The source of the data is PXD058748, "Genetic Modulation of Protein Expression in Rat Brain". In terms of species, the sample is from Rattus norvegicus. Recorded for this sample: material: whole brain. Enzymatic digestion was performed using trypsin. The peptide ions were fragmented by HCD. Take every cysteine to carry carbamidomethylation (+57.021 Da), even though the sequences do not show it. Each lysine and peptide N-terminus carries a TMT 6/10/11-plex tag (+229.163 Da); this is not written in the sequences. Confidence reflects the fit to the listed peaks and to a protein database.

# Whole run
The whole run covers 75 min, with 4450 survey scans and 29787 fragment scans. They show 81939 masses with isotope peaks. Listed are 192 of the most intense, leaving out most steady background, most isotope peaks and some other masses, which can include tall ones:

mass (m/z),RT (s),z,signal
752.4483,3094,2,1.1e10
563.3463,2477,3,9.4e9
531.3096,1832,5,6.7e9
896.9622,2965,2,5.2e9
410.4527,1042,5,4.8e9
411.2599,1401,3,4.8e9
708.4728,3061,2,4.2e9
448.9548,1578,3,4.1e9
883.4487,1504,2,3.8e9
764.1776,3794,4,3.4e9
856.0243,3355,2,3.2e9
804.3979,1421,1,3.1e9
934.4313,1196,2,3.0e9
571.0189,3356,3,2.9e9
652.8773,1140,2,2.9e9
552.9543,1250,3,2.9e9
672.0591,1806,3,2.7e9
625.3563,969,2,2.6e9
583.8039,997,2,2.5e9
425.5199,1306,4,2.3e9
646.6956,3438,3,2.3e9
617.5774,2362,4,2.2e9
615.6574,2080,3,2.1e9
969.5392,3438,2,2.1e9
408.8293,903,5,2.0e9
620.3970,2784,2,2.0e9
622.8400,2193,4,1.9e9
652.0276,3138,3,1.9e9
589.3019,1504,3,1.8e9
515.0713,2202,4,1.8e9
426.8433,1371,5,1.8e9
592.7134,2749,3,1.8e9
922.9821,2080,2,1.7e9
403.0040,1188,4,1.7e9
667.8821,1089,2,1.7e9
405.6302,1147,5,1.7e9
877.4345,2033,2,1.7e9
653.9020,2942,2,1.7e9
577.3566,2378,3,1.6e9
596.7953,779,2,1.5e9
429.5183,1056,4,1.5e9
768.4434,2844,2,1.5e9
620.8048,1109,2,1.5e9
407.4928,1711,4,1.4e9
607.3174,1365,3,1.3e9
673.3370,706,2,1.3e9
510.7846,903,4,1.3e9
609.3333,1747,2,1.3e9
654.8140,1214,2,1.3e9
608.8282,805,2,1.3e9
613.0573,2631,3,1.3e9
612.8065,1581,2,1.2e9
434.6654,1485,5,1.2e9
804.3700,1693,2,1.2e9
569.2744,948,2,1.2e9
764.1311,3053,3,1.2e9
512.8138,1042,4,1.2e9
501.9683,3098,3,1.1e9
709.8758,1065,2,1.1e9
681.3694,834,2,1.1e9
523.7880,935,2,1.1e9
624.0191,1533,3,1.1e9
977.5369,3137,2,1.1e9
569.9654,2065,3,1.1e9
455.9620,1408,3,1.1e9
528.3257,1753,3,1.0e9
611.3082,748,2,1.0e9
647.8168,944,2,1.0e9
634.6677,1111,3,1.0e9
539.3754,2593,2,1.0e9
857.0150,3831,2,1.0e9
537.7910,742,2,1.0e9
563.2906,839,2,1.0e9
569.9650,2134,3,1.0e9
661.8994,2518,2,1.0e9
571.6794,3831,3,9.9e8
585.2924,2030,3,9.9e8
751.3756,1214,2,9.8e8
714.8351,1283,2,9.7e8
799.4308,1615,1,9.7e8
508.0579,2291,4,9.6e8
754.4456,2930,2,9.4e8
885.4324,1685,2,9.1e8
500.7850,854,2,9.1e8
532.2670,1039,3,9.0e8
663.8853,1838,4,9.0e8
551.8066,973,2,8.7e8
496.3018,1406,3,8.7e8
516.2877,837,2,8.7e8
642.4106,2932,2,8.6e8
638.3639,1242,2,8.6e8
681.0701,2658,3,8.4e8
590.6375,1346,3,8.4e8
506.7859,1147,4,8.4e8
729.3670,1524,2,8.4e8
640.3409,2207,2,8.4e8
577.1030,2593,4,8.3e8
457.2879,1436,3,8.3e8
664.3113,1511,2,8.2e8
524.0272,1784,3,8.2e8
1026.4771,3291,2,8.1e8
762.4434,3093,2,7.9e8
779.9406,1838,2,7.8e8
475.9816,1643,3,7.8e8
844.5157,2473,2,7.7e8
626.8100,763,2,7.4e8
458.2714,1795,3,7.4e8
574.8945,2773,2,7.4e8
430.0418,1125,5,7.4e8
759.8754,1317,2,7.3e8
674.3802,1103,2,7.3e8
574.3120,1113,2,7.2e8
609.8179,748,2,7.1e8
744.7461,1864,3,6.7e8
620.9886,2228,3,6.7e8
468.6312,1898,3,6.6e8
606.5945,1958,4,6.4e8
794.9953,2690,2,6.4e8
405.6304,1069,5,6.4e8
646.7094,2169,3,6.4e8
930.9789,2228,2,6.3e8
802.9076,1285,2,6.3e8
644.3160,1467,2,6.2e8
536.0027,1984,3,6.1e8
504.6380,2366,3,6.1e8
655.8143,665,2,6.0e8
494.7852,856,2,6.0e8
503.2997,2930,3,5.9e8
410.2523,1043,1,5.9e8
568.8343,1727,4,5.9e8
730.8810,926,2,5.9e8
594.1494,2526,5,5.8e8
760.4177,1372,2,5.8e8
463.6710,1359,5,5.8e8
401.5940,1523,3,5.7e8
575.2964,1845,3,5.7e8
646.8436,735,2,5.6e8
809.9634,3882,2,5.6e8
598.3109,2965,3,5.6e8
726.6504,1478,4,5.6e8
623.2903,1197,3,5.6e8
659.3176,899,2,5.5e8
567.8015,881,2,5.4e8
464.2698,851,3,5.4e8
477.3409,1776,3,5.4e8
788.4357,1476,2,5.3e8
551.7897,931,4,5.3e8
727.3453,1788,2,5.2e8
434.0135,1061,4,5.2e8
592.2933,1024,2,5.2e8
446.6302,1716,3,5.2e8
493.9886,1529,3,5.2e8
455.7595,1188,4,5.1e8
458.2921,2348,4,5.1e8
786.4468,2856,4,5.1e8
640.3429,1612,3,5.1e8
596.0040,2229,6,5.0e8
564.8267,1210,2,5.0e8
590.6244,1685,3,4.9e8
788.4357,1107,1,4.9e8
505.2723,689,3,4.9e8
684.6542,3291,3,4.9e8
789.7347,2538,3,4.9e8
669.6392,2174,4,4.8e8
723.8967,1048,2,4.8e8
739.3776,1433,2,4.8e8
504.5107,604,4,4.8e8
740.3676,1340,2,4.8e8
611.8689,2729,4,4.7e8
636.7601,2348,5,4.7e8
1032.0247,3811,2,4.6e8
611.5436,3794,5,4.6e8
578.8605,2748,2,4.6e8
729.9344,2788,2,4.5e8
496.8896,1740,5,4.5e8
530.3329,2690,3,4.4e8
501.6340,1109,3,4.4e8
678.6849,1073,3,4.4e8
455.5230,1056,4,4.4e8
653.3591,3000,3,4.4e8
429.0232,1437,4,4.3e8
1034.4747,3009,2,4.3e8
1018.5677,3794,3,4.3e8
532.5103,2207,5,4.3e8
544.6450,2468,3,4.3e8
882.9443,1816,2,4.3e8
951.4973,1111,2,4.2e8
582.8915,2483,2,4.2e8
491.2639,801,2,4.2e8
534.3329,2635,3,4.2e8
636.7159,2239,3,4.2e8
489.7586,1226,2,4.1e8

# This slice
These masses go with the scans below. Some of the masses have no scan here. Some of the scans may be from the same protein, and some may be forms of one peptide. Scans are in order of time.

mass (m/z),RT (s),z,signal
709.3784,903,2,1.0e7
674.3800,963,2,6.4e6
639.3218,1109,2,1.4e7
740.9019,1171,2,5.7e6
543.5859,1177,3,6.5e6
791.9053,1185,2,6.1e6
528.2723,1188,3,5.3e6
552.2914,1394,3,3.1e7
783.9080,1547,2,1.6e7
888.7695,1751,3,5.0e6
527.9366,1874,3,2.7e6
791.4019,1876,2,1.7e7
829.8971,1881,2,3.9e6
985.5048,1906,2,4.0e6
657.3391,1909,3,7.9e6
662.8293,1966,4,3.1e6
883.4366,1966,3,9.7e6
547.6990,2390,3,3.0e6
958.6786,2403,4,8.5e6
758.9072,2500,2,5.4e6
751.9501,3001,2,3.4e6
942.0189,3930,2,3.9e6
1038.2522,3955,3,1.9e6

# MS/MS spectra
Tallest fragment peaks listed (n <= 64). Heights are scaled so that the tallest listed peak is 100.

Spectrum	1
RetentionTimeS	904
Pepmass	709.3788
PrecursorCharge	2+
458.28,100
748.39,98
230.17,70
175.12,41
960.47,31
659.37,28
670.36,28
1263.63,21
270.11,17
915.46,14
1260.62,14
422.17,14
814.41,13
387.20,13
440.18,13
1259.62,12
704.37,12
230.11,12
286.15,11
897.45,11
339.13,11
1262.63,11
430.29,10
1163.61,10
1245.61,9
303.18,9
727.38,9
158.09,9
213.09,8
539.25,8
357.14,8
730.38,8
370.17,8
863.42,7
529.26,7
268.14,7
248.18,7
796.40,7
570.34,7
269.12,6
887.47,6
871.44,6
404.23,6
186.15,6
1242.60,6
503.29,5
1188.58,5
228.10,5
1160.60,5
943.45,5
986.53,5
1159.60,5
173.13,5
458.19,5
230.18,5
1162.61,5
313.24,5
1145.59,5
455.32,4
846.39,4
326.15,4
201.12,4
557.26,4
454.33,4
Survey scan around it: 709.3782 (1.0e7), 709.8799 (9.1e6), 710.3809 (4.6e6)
Peptide: EVPDGISTNTR
Certainty: highly likely, 90%
Alternatives: EVPDGSITNTR (less likely, 5%)
Two adjacent residues could be the other way round.
Protein: Leucine rich repeat containing 4C (Predicted), isoform CRA_a (Lrrc4c, A6HNL6)
Matched peaks, assuming the first: {"y_1-NH3": 158.09, "internal IS-CO": 173.13, "y_1": 175.12, "internal IS": 201.12, "internal PD": 213.09, "cleaved tag": 230.17, "internal PDG": 270.11, "a_2": 430.29, "b_2": 458.28, "b_4": 670.36, "b_5": 727.38, "y_7-H2O": 730.38, "y_7": 748.39, "y_8-NH3": 846.39, "y_8": 863.42, "y_9-NH3": 943.45, "y_9": 960.47}

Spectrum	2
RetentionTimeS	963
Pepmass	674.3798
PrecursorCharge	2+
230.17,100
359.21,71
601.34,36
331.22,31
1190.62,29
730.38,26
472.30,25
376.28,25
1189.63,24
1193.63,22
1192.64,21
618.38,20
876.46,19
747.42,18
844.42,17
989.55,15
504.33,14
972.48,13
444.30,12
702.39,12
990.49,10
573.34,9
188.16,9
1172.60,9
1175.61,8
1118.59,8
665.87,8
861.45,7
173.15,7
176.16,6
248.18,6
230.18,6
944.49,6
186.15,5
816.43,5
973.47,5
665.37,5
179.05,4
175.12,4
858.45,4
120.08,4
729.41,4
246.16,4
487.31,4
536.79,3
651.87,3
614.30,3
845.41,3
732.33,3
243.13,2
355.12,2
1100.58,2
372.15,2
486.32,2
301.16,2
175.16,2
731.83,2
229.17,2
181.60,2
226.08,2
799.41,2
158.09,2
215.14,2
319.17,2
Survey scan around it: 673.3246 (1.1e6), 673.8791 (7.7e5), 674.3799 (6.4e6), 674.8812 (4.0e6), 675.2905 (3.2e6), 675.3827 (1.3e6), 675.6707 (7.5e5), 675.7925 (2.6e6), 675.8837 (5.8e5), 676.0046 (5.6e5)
Peptide: EIEENQK
Certainty: highly likely, 90%
Protein: Structural maintenance of chromosomes protein 1A (Smc1a, Q9Z1M9)
Matched peaks: {"internal IE-CO": 215.14, "cleaved tag": 230.17, "internal IE": 243.13, "a_1": 331.22, "b_1": 359.21, "internal ENQ": 372.15, "y_1": 376.28, "a_2": 444.30, "b_2": 472.30, "y_2-H2O": 486.32, "y_2-NH3": 487.31, "y_2": 504.33, "a_3": 573.34, "b_3": 601.34, "y_3": 618.38, "precursor-H2O²⁺": 665.37, "precursor-NH3²⁺": 665.87, "a_4": 702.39, "y_4-H2O": 729.41, "b_4": 730.38, "y_4": 747.42, "a_5": 816.43, "b_5": 844.42, "y_5-H2O": 858.45, "y_5": 876.46, "a_6": 944.49, "b_6": 972.48, "y_6": 989.55}

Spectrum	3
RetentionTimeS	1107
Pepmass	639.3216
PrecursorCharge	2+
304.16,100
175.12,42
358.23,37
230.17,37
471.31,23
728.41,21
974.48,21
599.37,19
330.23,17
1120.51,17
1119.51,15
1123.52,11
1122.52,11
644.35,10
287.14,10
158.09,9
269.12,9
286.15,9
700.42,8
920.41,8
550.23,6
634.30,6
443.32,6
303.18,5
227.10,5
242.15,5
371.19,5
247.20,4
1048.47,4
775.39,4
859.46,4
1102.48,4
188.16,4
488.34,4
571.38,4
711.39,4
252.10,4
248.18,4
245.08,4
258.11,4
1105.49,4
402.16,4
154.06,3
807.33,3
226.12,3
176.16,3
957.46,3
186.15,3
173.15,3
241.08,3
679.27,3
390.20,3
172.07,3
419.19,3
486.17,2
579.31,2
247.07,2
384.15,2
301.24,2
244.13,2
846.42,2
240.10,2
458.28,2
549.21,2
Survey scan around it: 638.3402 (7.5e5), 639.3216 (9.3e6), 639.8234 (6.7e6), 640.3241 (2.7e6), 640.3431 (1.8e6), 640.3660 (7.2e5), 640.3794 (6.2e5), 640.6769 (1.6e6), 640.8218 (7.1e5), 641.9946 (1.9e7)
Peptide: QLQEMDER
Certainty: almost certain, 99%
Protein: Formin-binding protein 1-like (Fnbp1l, Q2HWF0)
Matched peaks: {"y_1-NH3": 158.09, "y_1": 175.12, "cleaved tag": 230.17, "internal QE-H2O": 240.10, "internal LQ": 242.15, "internal DE": 245.08, "internal MD": 247.07, "internal QE": 258.11, "y_2-H2O": 286.15, "y_2-NH3": 287.14, "y_2": 304.16, "a_1": 330.23, "b_1": 358.23, "internal LQE": 371.19, "y_3-NH3": 402.16, "y_3": 419.19, "a_2": 443.32, "b_2": 471.31, "y_4": 550.23, "a_3": 571.38, "b_3": 599.37, "y_5": 679.27, "a_4": 700.42, "b_4-NH3": 711.39, "b_4": 728.41, "y_6": 807.33, "b_5": 859.46, "y_7": 920.41, "b_6-NH3": 957.46, "b_6": 974.48}

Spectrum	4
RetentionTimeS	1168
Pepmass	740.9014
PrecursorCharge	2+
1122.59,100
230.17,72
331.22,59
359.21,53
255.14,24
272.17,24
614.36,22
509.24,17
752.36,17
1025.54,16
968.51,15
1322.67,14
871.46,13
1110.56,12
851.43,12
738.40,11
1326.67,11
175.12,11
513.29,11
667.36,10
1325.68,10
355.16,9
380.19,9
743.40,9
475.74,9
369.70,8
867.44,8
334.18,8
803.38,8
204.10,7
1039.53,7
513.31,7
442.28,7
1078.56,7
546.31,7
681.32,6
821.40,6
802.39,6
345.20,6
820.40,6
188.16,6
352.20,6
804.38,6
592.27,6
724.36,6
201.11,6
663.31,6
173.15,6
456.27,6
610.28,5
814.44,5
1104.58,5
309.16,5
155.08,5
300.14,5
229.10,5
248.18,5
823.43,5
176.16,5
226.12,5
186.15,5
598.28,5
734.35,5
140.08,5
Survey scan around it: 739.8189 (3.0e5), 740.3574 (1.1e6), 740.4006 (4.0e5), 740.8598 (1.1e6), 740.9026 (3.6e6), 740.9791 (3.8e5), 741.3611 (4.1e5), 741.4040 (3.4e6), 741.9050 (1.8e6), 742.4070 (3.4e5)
Peptide: EPGPGAETAAVPR
Certainty: almost certain, 99%
Protein: 5'-nucleotidase, cytosolic IA (Nt5c1a, D3ZVD3)
Matched peaks: {"internal PG": 155.08, "y_1": 175.12, "internal PGA": 226.12, "cleaved tag": 230.17, "y_2-NH3": 255.14, "y_2": 272.17, "internal PGPG": 309.16, "a_1": 331.22, "internal PGAE": 355.16, "b_1": 359.21, "internal PGPGA": 380.19, "y_4": 442.28, "b_2": 456.27, "internal PGPGAE": 509.24, "b_3": 513.29, "y_5": 513.31, "y_6": 614.36, "b_5": 667.36, "b_6": 738.40, "y_7": 743.40, "y_8": 814.44, "b_7": 867.44, "y_9": 871.46, "y_10": 968.51, "y_11": 1025.54, "b_9": 1039.53, "y_12-H2O": 1104.58, "b_10": 1110.56, "y_12": 1122.59}

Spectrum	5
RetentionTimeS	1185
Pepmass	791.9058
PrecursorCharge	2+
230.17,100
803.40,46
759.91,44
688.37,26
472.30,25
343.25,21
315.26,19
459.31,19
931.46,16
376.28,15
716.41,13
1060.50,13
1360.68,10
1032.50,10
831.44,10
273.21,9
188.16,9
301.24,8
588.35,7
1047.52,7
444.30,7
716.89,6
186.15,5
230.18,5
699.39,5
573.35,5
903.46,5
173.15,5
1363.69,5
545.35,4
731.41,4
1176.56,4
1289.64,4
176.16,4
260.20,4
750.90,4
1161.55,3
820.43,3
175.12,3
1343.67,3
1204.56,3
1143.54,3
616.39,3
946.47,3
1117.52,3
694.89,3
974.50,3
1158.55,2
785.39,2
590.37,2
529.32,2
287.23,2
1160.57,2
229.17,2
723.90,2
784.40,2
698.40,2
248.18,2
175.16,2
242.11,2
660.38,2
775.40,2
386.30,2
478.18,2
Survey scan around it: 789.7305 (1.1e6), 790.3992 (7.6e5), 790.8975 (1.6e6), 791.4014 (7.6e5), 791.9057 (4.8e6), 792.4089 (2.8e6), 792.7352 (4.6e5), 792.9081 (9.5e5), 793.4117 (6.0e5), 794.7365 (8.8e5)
Peptide: LETDDQEM(+15.99)K
Certainty: almost certain, 99%
Protein: Calcium/calmodulin-dependent protein kinase type IV (Camk4, P13234)
Matched peaks: {"cleaved tag": 230.17, "a_1": 315.26, "b_1": 343.25, "y_1": 376.28, "a_2": 444.30, "y_2-CH4SO": 459.31, "b_2": 472.30, "a_3": 545.35, "b_3": 573.35, "y_3-CH4SO": 588.35, "a_4": 660.38, "b_4": 688.37, "y_4-CH4SO": 716.41, "precursor-CH4SO²⁺": 759.91, "a_5": 775.40, "b_5-H2O": 785.39, "b_5": 803.40, "y_5-CH4SO": 831.44, "a_6": 903.46, "b_6": 931.46, "y_6-CH4SO": 946.47, "a_7": 1032.50, "y_7-CH4SO": 1047.52, "b_7": 1060.50, "b_8-CH4SO": 1143.54, "y_8-CH4SO": 1176.56}

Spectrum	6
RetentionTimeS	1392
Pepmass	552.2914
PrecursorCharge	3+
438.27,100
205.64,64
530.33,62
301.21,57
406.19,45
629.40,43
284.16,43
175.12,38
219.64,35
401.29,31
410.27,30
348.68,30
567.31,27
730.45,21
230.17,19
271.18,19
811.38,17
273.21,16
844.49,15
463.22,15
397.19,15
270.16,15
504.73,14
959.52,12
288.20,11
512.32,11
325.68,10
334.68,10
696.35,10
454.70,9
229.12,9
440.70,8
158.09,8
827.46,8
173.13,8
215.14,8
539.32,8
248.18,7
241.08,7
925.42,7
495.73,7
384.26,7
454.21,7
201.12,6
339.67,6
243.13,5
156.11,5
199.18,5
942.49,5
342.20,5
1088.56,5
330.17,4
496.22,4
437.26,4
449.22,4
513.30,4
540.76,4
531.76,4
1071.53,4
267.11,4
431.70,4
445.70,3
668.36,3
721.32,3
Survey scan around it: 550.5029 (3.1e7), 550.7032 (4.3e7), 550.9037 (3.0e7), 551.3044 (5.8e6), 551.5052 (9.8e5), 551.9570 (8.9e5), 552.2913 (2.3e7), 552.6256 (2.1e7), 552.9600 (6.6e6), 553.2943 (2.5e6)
Peptide: AHEEDNTVELLR
Certainty: almost certain, 99%
Protein: N-acetylaspartate synthetase (Nat8l, D3ZVU9)
Matched peaks: {"y_1-NH3": 158.09, "internal TV-CO": 173.13, "y_1": 175.12, "internal TV": 201.12, "internal EL-CO": 215.14, "b_2²⁺": 219.64, "internal VE": 229.12, "cleaved tag": 230.17, "internal EL": 243.13, "internal HE": 267.11, "y_2-NH3": 271.18, "a_1": 273.21, "b_3²⁺": 284.16, "y_2": 288.20, "b_1": 301.21, "internal TVE": 330.17, "b_4-H2O²⁺": 339.67, "internal VEL": 342.20, "b_4²⁺": 348.68, "y_3-NH3": 384.26, "b_5-H2O²⁺": 397.19, "y_3": 401.29, "b_5²⁺": 406.19, "a_2": 410.27, "b_2": 438.27, "b_6-H2O²⁺": 454.21, "b_6-NH3²⁺": 454.70, "b_6²⁺": 463.22, "b_7-H2O²⁺": 504.73, "y_4-H2O": 512.32, "y_4-NH3": 513.30, "y_4": 530.33, "a_3": 539.32, "b_3": 567.31, "y_5": 629.40, "a_4": 668.36, "b_4": 696.35, "y_6": 730.45, "b_5": 811.38, "y_7-NH3": 827.46, "y_7": 844.49, "b_6": 925.42, "y_8-NH3": 942.49, "y_8": 959.52, "y_9-NH3": 1071.53, "y_9": 1088.56}

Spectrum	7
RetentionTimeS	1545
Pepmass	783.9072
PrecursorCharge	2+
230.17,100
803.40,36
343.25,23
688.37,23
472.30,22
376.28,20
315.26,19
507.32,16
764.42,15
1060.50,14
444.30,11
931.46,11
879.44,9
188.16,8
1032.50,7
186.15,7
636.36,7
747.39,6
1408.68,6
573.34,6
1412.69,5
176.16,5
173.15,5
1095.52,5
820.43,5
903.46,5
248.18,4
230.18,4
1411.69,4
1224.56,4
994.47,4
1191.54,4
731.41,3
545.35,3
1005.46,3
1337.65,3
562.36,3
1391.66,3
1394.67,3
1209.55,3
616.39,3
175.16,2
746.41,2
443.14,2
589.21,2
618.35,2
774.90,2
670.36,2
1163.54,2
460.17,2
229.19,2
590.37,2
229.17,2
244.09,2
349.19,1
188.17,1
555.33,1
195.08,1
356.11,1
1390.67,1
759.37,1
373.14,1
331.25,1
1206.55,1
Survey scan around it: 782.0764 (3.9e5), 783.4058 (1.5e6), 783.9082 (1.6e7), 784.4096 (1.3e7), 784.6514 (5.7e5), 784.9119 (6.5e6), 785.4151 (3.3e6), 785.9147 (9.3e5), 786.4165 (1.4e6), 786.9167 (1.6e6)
Against scan 5, this peptide measures about 16.00 Da lighter. Shared peaks include scan 5's b_1, b_2, b_3, b_4, b_5, b_6, b_7 and y_1.
Peptide: LETDDQEMK
Certainty: almost certain, 99%
Protein: Calcium/calmodulin-dependent protein kinase type IV (Camk4, P13234)
Matched peaks: {"cleaved tag": 230.17, "internal DQ": 244.09, "a_1": 315.26, "b_1": 343.25, "internal DQE": 373.14, "y_1": 376.28, "a_2": 444.30, "internal TDDQ": 460.17, "b_2": 472.30, "y_2": 507.32, "a_3": 545.35, "b_3-H2O": 555.33, "b_3": 573.34, "y_3-H2O": 618.35, "y_3": 636.36, "b_4-H2O": 670.36, "b_4": 688.37, "y_4-H2O": 746.41, "y_4-NH3": 747.39, "y_4": 764.42, "precursor-H2O²⁺": 774.90, "b_5": 803.40, "y_5": 879.44, "a_6": 903.46, "b_6": 931.46, "y_6": 994.47, "a_7": 1032.50, "b_7": 1060.50, "y_7": 1095.52, "a_8": 1163.54, "b_8": 1191.54, "y_8-H2O": 1206.55, "y_8": 1224.56}

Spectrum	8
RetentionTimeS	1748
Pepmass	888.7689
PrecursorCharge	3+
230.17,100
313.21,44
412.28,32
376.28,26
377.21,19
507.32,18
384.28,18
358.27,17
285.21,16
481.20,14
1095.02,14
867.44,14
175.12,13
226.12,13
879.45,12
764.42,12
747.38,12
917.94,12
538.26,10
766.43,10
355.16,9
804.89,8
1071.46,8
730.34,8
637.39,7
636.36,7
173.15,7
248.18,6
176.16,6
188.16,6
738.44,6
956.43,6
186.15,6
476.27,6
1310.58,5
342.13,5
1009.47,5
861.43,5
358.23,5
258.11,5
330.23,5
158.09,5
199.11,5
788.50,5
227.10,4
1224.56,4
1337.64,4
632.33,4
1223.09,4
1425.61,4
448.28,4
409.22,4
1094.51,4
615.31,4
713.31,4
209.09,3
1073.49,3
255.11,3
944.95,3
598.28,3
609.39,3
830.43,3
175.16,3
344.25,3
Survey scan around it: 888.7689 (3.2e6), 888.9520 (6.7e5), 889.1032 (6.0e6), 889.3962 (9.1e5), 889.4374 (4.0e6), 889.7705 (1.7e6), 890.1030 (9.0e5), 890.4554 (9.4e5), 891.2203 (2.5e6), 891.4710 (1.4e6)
Compared with scan 7, the neutral mass is about 1097.49 Da heavier. The peaks in common include scan 7's y_1, y_2, y_3, y_4, y_5 and y_8.
Peptide: M(+15.99)VPQEPEDRLETDDQEMK
Certainty: almost certain, 99%
Protein: Calcium/calmodulin-dependent protein kinase type IV (Camk4, P13234)
Matched peaks: {"cleaved tag": 230.17, "internal PED": 342.13, "internal PQE": 355.16, "y_1-H2O": 358.27, "y_1": 376.28, "b_1": 377.21, "b_2-CH4SO": 412.28, "a_2": 448.28, "b_2": 476.27, "y_2": 507.32, "y_3": 636.36, "b_4-CH4SO": 637.39, "y_10²⁺": 747.38, "y_4": 764.42, "b_5-CH4SO": 766.43, "y_11²⁺": 804.89, "b_5": 830.43, "y_5-H2O": 861.43, "precursor-CH4SO³⁺": 867.44, "y_5": 879.45, "y_13²⁺": 917.94, "y_16²⁺": 1095.02, "y_8": 1224.56, "y_9": 1337.64}

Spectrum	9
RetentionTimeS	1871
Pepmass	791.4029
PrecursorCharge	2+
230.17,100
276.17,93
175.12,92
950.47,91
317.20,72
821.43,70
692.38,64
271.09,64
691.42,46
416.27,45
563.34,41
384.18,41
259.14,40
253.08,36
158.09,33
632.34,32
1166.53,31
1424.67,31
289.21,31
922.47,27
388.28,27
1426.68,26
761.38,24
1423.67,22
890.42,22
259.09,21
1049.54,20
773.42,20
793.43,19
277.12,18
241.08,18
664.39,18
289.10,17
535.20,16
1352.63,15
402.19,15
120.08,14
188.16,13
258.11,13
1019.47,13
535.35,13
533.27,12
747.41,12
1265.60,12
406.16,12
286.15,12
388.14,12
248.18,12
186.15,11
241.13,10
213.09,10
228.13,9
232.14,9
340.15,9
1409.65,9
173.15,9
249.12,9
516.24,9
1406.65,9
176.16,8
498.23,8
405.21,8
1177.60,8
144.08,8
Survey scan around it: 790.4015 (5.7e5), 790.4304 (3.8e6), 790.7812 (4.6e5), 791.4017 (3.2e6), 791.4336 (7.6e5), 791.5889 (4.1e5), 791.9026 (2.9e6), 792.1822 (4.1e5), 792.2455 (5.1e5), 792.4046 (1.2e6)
Peptide: SVFEEEVQETR
Certainty: almost certain, 99%
Protein: Lamin B2 (Lmnb2, A0A8I5ZMS1)
Matched peaks: {"immonium F": 120.08, "y_1-NH3": 158.09, "y_1": 175.12, "internal VQ": 228.13, "cleaved tag": 230.17, "internal EE-H2O": 241.08, "internal FE-CO": 249.12, "internal QE": 258.11, "internal EE": 259.09, "y_2-NH3": 259.14, "y_2": 276.17, "internal FE": 277.12, "a_1": 289.21, "b_1": 317.20, "internal EEE": 388.14, "a_2": 388.28, "y_3": 405.21, "internal FEE": 406.16, "b_2": 416.27, "y_4-NH3": 516.24, "y_4": 533.27, "internal FEEE": 535.20, "a_3": 535.35, "b_3": 563.34, "y_5": 632.34, "a_4": 664.39, "b_4": 692.38, "y_6": 761.38, "a_5": 793.43, "b_5": 821.43, "y_7": 890.42, "a_6": 922.47, "b_6": 950.47, "y_8": 1019.47, "b_7": 1049.54, "y_9": 1166.53, "b_8": 1177.60, "y_10": 1265.60}

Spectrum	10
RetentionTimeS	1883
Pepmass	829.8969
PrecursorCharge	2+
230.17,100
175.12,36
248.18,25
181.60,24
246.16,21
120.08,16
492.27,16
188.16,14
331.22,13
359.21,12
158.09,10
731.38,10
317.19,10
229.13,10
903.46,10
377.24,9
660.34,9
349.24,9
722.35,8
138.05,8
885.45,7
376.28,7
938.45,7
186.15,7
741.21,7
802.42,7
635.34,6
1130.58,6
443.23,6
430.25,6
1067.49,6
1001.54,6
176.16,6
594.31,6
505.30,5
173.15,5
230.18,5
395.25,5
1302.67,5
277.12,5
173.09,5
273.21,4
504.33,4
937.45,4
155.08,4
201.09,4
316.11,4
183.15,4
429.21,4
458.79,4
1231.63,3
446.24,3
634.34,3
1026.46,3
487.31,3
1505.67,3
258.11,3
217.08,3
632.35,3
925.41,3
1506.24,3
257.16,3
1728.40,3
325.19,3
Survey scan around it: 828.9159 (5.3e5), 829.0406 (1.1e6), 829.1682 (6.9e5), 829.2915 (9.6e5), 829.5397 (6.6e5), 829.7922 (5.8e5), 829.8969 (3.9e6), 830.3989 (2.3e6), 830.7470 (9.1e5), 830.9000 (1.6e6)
Peptide: FQETSDEFEAAR
Certainty: almost certain, 99%
Protein: Structural maintenance of chromosomes protein 1A (Smc1a, Q9Z1M9)
Matched peaks: {"immonium F": 120.08, "y_1-NH3": 158.09, "y_1": 175.12, "y_2-NH3": 229.13, "cleaved tag": 230.17, "y_2": 246.16, "y_3": 317.19, "a_1": 349.24, "b_1": 377.24, "y_4-NH3": 429.21, "y_4": 446.24, "b_2": 505.30, "b_3": 634.34, "y_6": 722.35, "b_6": 937.45}

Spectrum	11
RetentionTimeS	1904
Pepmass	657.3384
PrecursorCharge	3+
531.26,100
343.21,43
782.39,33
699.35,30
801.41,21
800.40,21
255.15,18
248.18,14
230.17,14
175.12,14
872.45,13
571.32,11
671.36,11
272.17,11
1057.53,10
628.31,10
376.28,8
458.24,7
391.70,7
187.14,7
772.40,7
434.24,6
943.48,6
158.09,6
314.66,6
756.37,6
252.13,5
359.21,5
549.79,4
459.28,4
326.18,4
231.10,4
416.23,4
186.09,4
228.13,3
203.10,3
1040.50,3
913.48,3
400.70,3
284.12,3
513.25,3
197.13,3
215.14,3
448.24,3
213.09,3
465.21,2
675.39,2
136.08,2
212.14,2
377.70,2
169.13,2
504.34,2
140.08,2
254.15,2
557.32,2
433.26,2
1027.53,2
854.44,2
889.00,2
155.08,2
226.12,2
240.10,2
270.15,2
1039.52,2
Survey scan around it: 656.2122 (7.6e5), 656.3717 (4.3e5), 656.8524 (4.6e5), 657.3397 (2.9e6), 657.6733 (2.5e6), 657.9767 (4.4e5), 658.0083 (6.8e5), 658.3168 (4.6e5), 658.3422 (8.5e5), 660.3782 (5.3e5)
Peptide: EGDPATINAATEIDAPR
Certainty: almost certain, 99%
Protein: Tenascin (Tnc, A0A8I6ARC1)
Matched peaks: {"y_1-NH3": 158.09, "y_1": 175.12, "internal NA": 186.09, "internal TI-CO": 187.14, "internal TI-H2O": 197.13, "internal TE-CO": 203.10, "internal DP": 213.09, "internal TI": 215.14, "internal IN": 228.13, "cleaved tag": 230.17, "internal TE": 231.10, "internal PAT-H2O": 252.13, "y_2-NH3": 255.15, "internal PAT": 270.15, "y_2": 272.17, "internal DPA": 284.12, "y_3-NH3": 326.18, "y_3": 343.21, "b_1": 359.21, "b_2": 416.23, "y_4": 458.24, "b_3-H2O": 513.25, "b_3": 531.26, "y_5": 571.32, "b_4": 628.31, "a_5": 671.36, "b_5": 699.35, "a_6": 772.40, "b_6-H2O": 782.39, "b_6": 800.40, "y_7": 801.41, "y_8-H2O": 854.44, "y_8": 872.45, "b_7": 913.48, "y_9": 943.48, "b_8": 1027.53, "y_10-H2O": 1039.52, "y_10-NH3": 1040.50, "y_10": 1057.53}

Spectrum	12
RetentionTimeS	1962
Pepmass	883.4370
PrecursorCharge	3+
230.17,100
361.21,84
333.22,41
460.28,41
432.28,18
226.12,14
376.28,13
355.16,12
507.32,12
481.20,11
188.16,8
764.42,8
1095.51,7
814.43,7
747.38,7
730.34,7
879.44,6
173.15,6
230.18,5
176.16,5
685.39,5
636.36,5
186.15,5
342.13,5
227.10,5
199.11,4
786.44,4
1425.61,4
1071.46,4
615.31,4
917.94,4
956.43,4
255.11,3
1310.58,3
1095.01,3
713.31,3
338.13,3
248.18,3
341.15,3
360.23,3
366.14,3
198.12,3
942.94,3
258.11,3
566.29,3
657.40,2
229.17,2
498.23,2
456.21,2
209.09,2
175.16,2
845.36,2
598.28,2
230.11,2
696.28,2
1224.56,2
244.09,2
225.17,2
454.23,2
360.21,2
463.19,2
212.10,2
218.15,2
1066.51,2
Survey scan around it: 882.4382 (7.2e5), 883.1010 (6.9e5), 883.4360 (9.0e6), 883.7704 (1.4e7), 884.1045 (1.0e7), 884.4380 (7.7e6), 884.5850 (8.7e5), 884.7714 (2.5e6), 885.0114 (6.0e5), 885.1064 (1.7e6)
Compared with scan 8, the neutral mass is about 16.00 Da lighter. Recurring here: scan 8's y_2, y_3, y_4, y_5, y_8, y_10²⁺, y_13²⁺ and y_16²⁺. Moved by the same mass: scan 8's b_1 to 361.21, b_2 to 460.28, b_5 to 814.43.
Peptide: MVPQEPEDRLETDDQEMK
Certainty: almost certain, 99%
Protein: Calcium/calmodulin-dependent protein kinase type IV (Camk4, P13234)
Matched peaks: {"internal PQ-CO": 198.12, "internal EP-CO": 199.11, "internal EP-H2O": 209.09, "internal PQ": 226.12, "internal EP": 227.10, "internal QE-CO": 230.11, "cleaved tag": 230.17, "internal DQ": 244.09, "internal QE": 258.11, "a_1": 333.22, "internal PED": 342.13, "internal PQE": 355.16, "b_1": 361.21, "y_1": 376.28, "a_2": 432.28, "internal VPQE": 454.23, "b_2": 460.28, "internal PEDR": 498.23, "y_2": 507.32, "y_3": 636.36, "a_4": 657.40, "b_4": 685.39, "internal PQEPED": 696.28, "y_10²⁺": 747.38, "y_4": 764.42, "a_5": 786.44, "b_5": 814.43, "y_5": 879.44, "y_13²⁺": 917.94, "b_14²⁺": 942.94, "y_16²⁺": 1095.01, "y_7": 1095.51, "y_8": 1224.56}

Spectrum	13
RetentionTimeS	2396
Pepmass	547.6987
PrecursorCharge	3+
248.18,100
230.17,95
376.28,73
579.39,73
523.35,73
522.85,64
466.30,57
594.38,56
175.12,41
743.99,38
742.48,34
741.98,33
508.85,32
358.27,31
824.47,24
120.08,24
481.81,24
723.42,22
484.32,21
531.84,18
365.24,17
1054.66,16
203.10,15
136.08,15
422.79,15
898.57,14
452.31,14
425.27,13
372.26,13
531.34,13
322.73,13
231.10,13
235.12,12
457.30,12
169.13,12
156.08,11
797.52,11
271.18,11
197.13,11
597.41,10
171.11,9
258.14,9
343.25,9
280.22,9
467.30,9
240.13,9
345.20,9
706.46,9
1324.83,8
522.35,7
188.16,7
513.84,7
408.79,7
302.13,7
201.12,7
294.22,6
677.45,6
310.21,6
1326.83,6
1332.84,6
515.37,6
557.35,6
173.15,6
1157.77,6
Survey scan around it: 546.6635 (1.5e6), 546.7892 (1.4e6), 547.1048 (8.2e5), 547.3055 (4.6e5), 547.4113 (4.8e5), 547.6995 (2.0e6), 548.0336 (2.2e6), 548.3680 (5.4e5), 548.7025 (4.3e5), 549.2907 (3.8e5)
Peptide: KGVTSILPVLR
Certainty: almost certain, 99%
Protein: Stalled ribosome sensor GCN1 (Gcn1, F1LRI5)
Matched peaks: {"y_1": 175.12, "cleaved tag": 230.17, "internal GVT-H2O": 240.13, "internal GVT": 258.14, "y_2-NH3": 271.18, "b_1²⁺": 294.22, "internal LPV": 310.21, "b_2²⁺": 322.73, "b_3²⁺": 372.26, "b_4²⁺": 422.79, "b_5-H2O²⁺": 457.30, "b_5²⁺": 466.30, "y_4-NH3": 467.30, "y_4": 484.32, "b_6-H2O²⁺": 513.84, "b_6²⁺": 522.85, "b_6²⁺ isotope": 523.35, "b_7²⁺": 579.39, "y_5": 597.41, "b_9²⁺": 677.45, "y_7": 797.52, "y_8": 898.57, "y_10": 1054.66, "b_7": 1157.77}

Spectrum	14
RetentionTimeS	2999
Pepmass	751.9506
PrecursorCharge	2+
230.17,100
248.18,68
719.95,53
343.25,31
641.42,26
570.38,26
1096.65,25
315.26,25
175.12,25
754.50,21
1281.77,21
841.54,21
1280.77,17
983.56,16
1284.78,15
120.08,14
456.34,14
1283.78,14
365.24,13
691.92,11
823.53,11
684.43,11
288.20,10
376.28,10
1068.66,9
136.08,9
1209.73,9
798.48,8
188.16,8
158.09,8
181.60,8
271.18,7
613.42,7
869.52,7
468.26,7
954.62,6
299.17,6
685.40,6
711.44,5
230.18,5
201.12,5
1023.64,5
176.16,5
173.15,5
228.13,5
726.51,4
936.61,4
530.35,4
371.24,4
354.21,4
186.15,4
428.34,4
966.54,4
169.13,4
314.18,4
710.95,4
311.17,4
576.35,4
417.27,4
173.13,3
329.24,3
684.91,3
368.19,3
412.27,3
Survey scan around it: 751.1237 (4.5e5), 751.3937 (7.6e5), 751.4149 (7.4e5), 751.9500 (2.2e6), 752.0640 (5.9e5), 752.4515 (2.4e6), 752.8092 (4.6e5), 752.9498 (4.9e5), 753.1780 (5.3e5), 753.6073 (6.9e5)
Peptide: LLNALSLNM(+15.99)IR
Certainty: almost certain, 99%
Protein: 3-hydroxyisobutyryl-CoA hydrolase, mitochondrial (Hibch, Q5XIE6)
Matched peaks: {"y_1-NH3": 158.09, "y_1": 175.12, "cleaved tag": 230.17, "y_2-NH3": 271.18, "y_2": 288.20, "internal LNA": 299.17, "a_1": 315.26, "b_1": 343.25, "y_3-CH4SO": 371.24, "a_2": 428.34, "b_2": 456.34, "b_3": 570.38, "a_4": 613.42, "b_4": 641.42, "y_6-CH4SO": 685.40, "precursor-CH4SO²⁺": 719.95, "a_5": 726.51, "b_5": 754.50, "y_7-CH4SO": 798.48, "b_6-H2O": 823.53, "b_6": 841.54, "y_8-CH4SO": 869.52, "b_7-H2O": 936.61, "b_7": 954.62, "y_9-CH4SO": 983.56, "b_8": 1068.66, "y_10-CH4SO": 1096.65}

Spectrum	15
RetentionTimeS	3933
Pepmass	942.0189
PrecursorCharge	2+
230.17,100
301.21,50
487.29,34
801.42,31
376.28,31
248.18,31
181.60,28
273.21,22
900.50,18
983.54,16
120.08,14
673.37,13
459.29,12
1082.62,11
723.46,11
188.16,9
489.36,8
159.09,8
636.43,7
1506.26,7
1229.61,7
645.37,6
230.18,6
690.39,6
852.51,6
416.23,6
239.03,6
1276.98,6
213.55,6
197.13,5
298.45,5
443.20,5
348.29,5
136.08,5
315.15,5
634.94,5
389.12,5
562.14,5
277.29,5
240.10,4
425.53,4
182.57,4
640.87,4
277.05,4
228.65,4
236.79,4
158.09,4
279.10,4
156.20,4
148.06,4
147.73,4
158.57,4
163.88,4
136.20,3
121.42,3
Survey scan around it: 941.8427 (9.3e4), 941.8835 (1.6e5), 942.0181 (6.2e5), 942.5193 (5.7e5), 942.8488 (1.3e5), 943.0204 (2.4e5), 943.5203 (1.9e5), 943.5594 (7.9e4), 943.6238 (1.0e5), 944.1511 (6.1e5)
Peptide: AWWQVMESFLK
Certainty: almost certain, 99%
Protein: Transmembrane protein 245 (Tmem245, D3ZXD8)
Matched peaks: {"immonium F": 120.08, "immonium W": 159.09, "cleaved tag": 230.17, "a_1": 273.21, "b_1": 301.21, "internal WQ": 315.15, "y_1": 376.28, "a_2": 459.29, "b_2": 487.29, "y_2": 489.36, "y_3": 636.43, "a_3": 645.37, "b_3": 673.37, "y_4": 723.46, "b_4": 801.42, "y_5": 852.51, "b_5": 900.50, "y_6": 983.54, "y_7": 1082.62, "b_8-H2O": 1229.61}

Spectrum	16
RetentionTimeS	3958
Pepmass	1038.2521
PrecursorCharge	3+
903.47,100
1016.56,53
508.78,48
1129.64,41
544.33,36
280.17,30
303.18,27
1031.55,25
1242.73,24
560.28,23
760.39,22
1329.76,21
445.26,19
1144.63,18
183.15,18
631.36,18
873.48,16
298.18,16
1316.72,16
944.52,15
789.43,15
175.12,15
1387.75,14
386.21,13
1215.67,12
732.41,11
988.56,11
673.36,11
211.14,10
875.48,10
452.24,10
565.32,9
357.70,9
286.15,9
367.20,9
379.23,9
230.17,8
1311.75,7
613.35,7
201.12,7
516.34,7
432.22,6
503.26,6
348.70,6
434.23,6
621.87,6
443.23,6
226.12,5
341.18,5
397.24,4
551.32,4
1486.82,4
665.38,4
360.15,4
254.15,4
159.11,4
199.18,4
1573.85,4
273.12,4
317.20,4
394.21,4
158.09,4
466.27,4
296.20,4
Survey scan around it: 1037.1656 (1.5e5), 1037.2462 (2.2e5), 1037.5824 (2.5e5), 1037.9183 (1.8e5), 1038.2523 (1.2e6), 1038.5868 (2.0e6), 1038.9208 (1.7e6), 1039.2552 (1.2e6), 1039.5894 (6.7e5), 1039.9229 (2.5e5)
Peptide: SGAVSTGNILLSPLSVATALSALSLGAEQR
Certainty: almost certain, 99%
Protein: Alpha-2 antiplasmin (Serpinf1, Q68G45)
Matched peaks: {"y_1-NH3": 158.09, "y_1": 175.12, "internal PL-CO": 183.15, "internal LS": 201.12, "internal PL": 211.14, "cleaved tag": 230.17, "internal TGN": 273.12, "internal LSP-H2O": 280.17, "y_2-NH3": 286.15, "internal LSP": 298.18, "y_2": 303.18, "b_1": 317.20, "internal STGN": 360.15, "internal PLSV": 397.24, "y_3": 432.22, "b_3": 445.26, "y_4": 503.26, "a_4": 516.34, "b_4": 544.33, "y_5": 560.28, "b_5-H2O": 613.35, "b_5": 631.36, "y_6": 673.36, "b_6": 732.41, "y_7": 760.39, "b_7": 789.43, "y_8": 873.48, "a_8": 875.48, "b_8": 903.47, "y_9": 944.52, "a_9": 988.56, "b_9": 1016.56, "y_10": 1031.55, "b_10": 1129.64, "y_11": 1144.63, "y_12": 1215.67, "b_11": 1242.73, "b_12-H2O": 1311.75, "y_13": 1316.72, "b_12": 1329.76, "y_14": 1387.75, "y_15": 1486.82, "y_16": 1573.85}

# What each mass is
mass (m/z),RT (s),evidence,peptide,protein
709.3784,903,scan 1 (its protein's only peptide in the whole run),EVPDGISTNTR,Lrrc4c (rests on one peptide)
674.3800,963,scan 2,EIEENQK,Smc1a
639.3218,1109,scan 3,QLQEMDER,Fnbp1l
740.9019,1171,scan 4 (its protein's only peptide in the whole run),EPGPGAETAAVPR,Nt5c1a (rests on one peptide)
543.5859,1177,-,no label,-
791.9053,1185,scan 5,LETDDQEM(+15.99)K,Camk4
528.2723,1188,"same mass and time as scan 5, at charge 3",LETDDQEM(+15.99)K,Camk4
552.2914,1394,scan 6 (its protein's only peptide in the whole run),AHEEDNTVELLR,Nat8l (rests on one peptide)
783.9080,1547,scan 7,LETDDQEMK,Camk4
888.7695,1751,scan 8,M(+15.99)VPQEPEDRLETDDQEMK,Camk4
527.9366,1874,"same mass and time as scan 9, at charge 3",SVFEEEVQETR,Lmnb2
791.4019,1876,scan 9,SVFEEEVQETR,Lmnb2
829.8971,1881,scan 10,FQETSDEFEAAR,Smc1a
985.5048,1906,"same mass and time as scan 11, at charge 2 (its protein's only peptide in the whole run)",EGDPATINAATEIDAPR,Tnc (rests on one peptide)
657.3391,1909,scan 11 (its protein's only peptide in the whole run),EGDPATINAATEIDAPR,Tnc (rests on one peptide)
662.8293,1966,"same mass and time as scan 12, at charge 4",MVPQEPEDRLETDDQEMK,Camk4
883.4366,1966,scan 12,MVPQEPEDRLETDDQEMK,Camk4
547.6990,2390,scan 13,KGVTSILPVLR,Gcn1
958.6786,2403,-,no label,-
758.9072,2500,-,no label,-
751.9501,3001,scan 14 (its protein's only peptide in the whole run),LLNALSLNM(+15.99)IR,Hibch (rests on one peptide)
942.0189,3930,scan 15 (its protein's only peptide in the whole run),AWWQVMESFLK,Tmem245 (rests on one peptide)
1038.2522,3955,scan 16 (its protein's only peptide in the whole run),SGAVSTGNILLSPLSVATALSALSLGAEQR,Serpinf1 (rests on one peptide)

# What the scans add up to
- Scans 2 and 10: 2 peptides of Structural maintenance of chromosomes protein 1A (Smc1a, Q9Z1M9). These scans cover residues 427-433 and 1038-1049 of its 1233 residues.
- Scans 5, 7, 8 and 12: 2 peptides of Calcium/calmodulin-dependent protein kinase type IV (Camk4, P13234). These scans cover residues 417-434 of its 474 residues.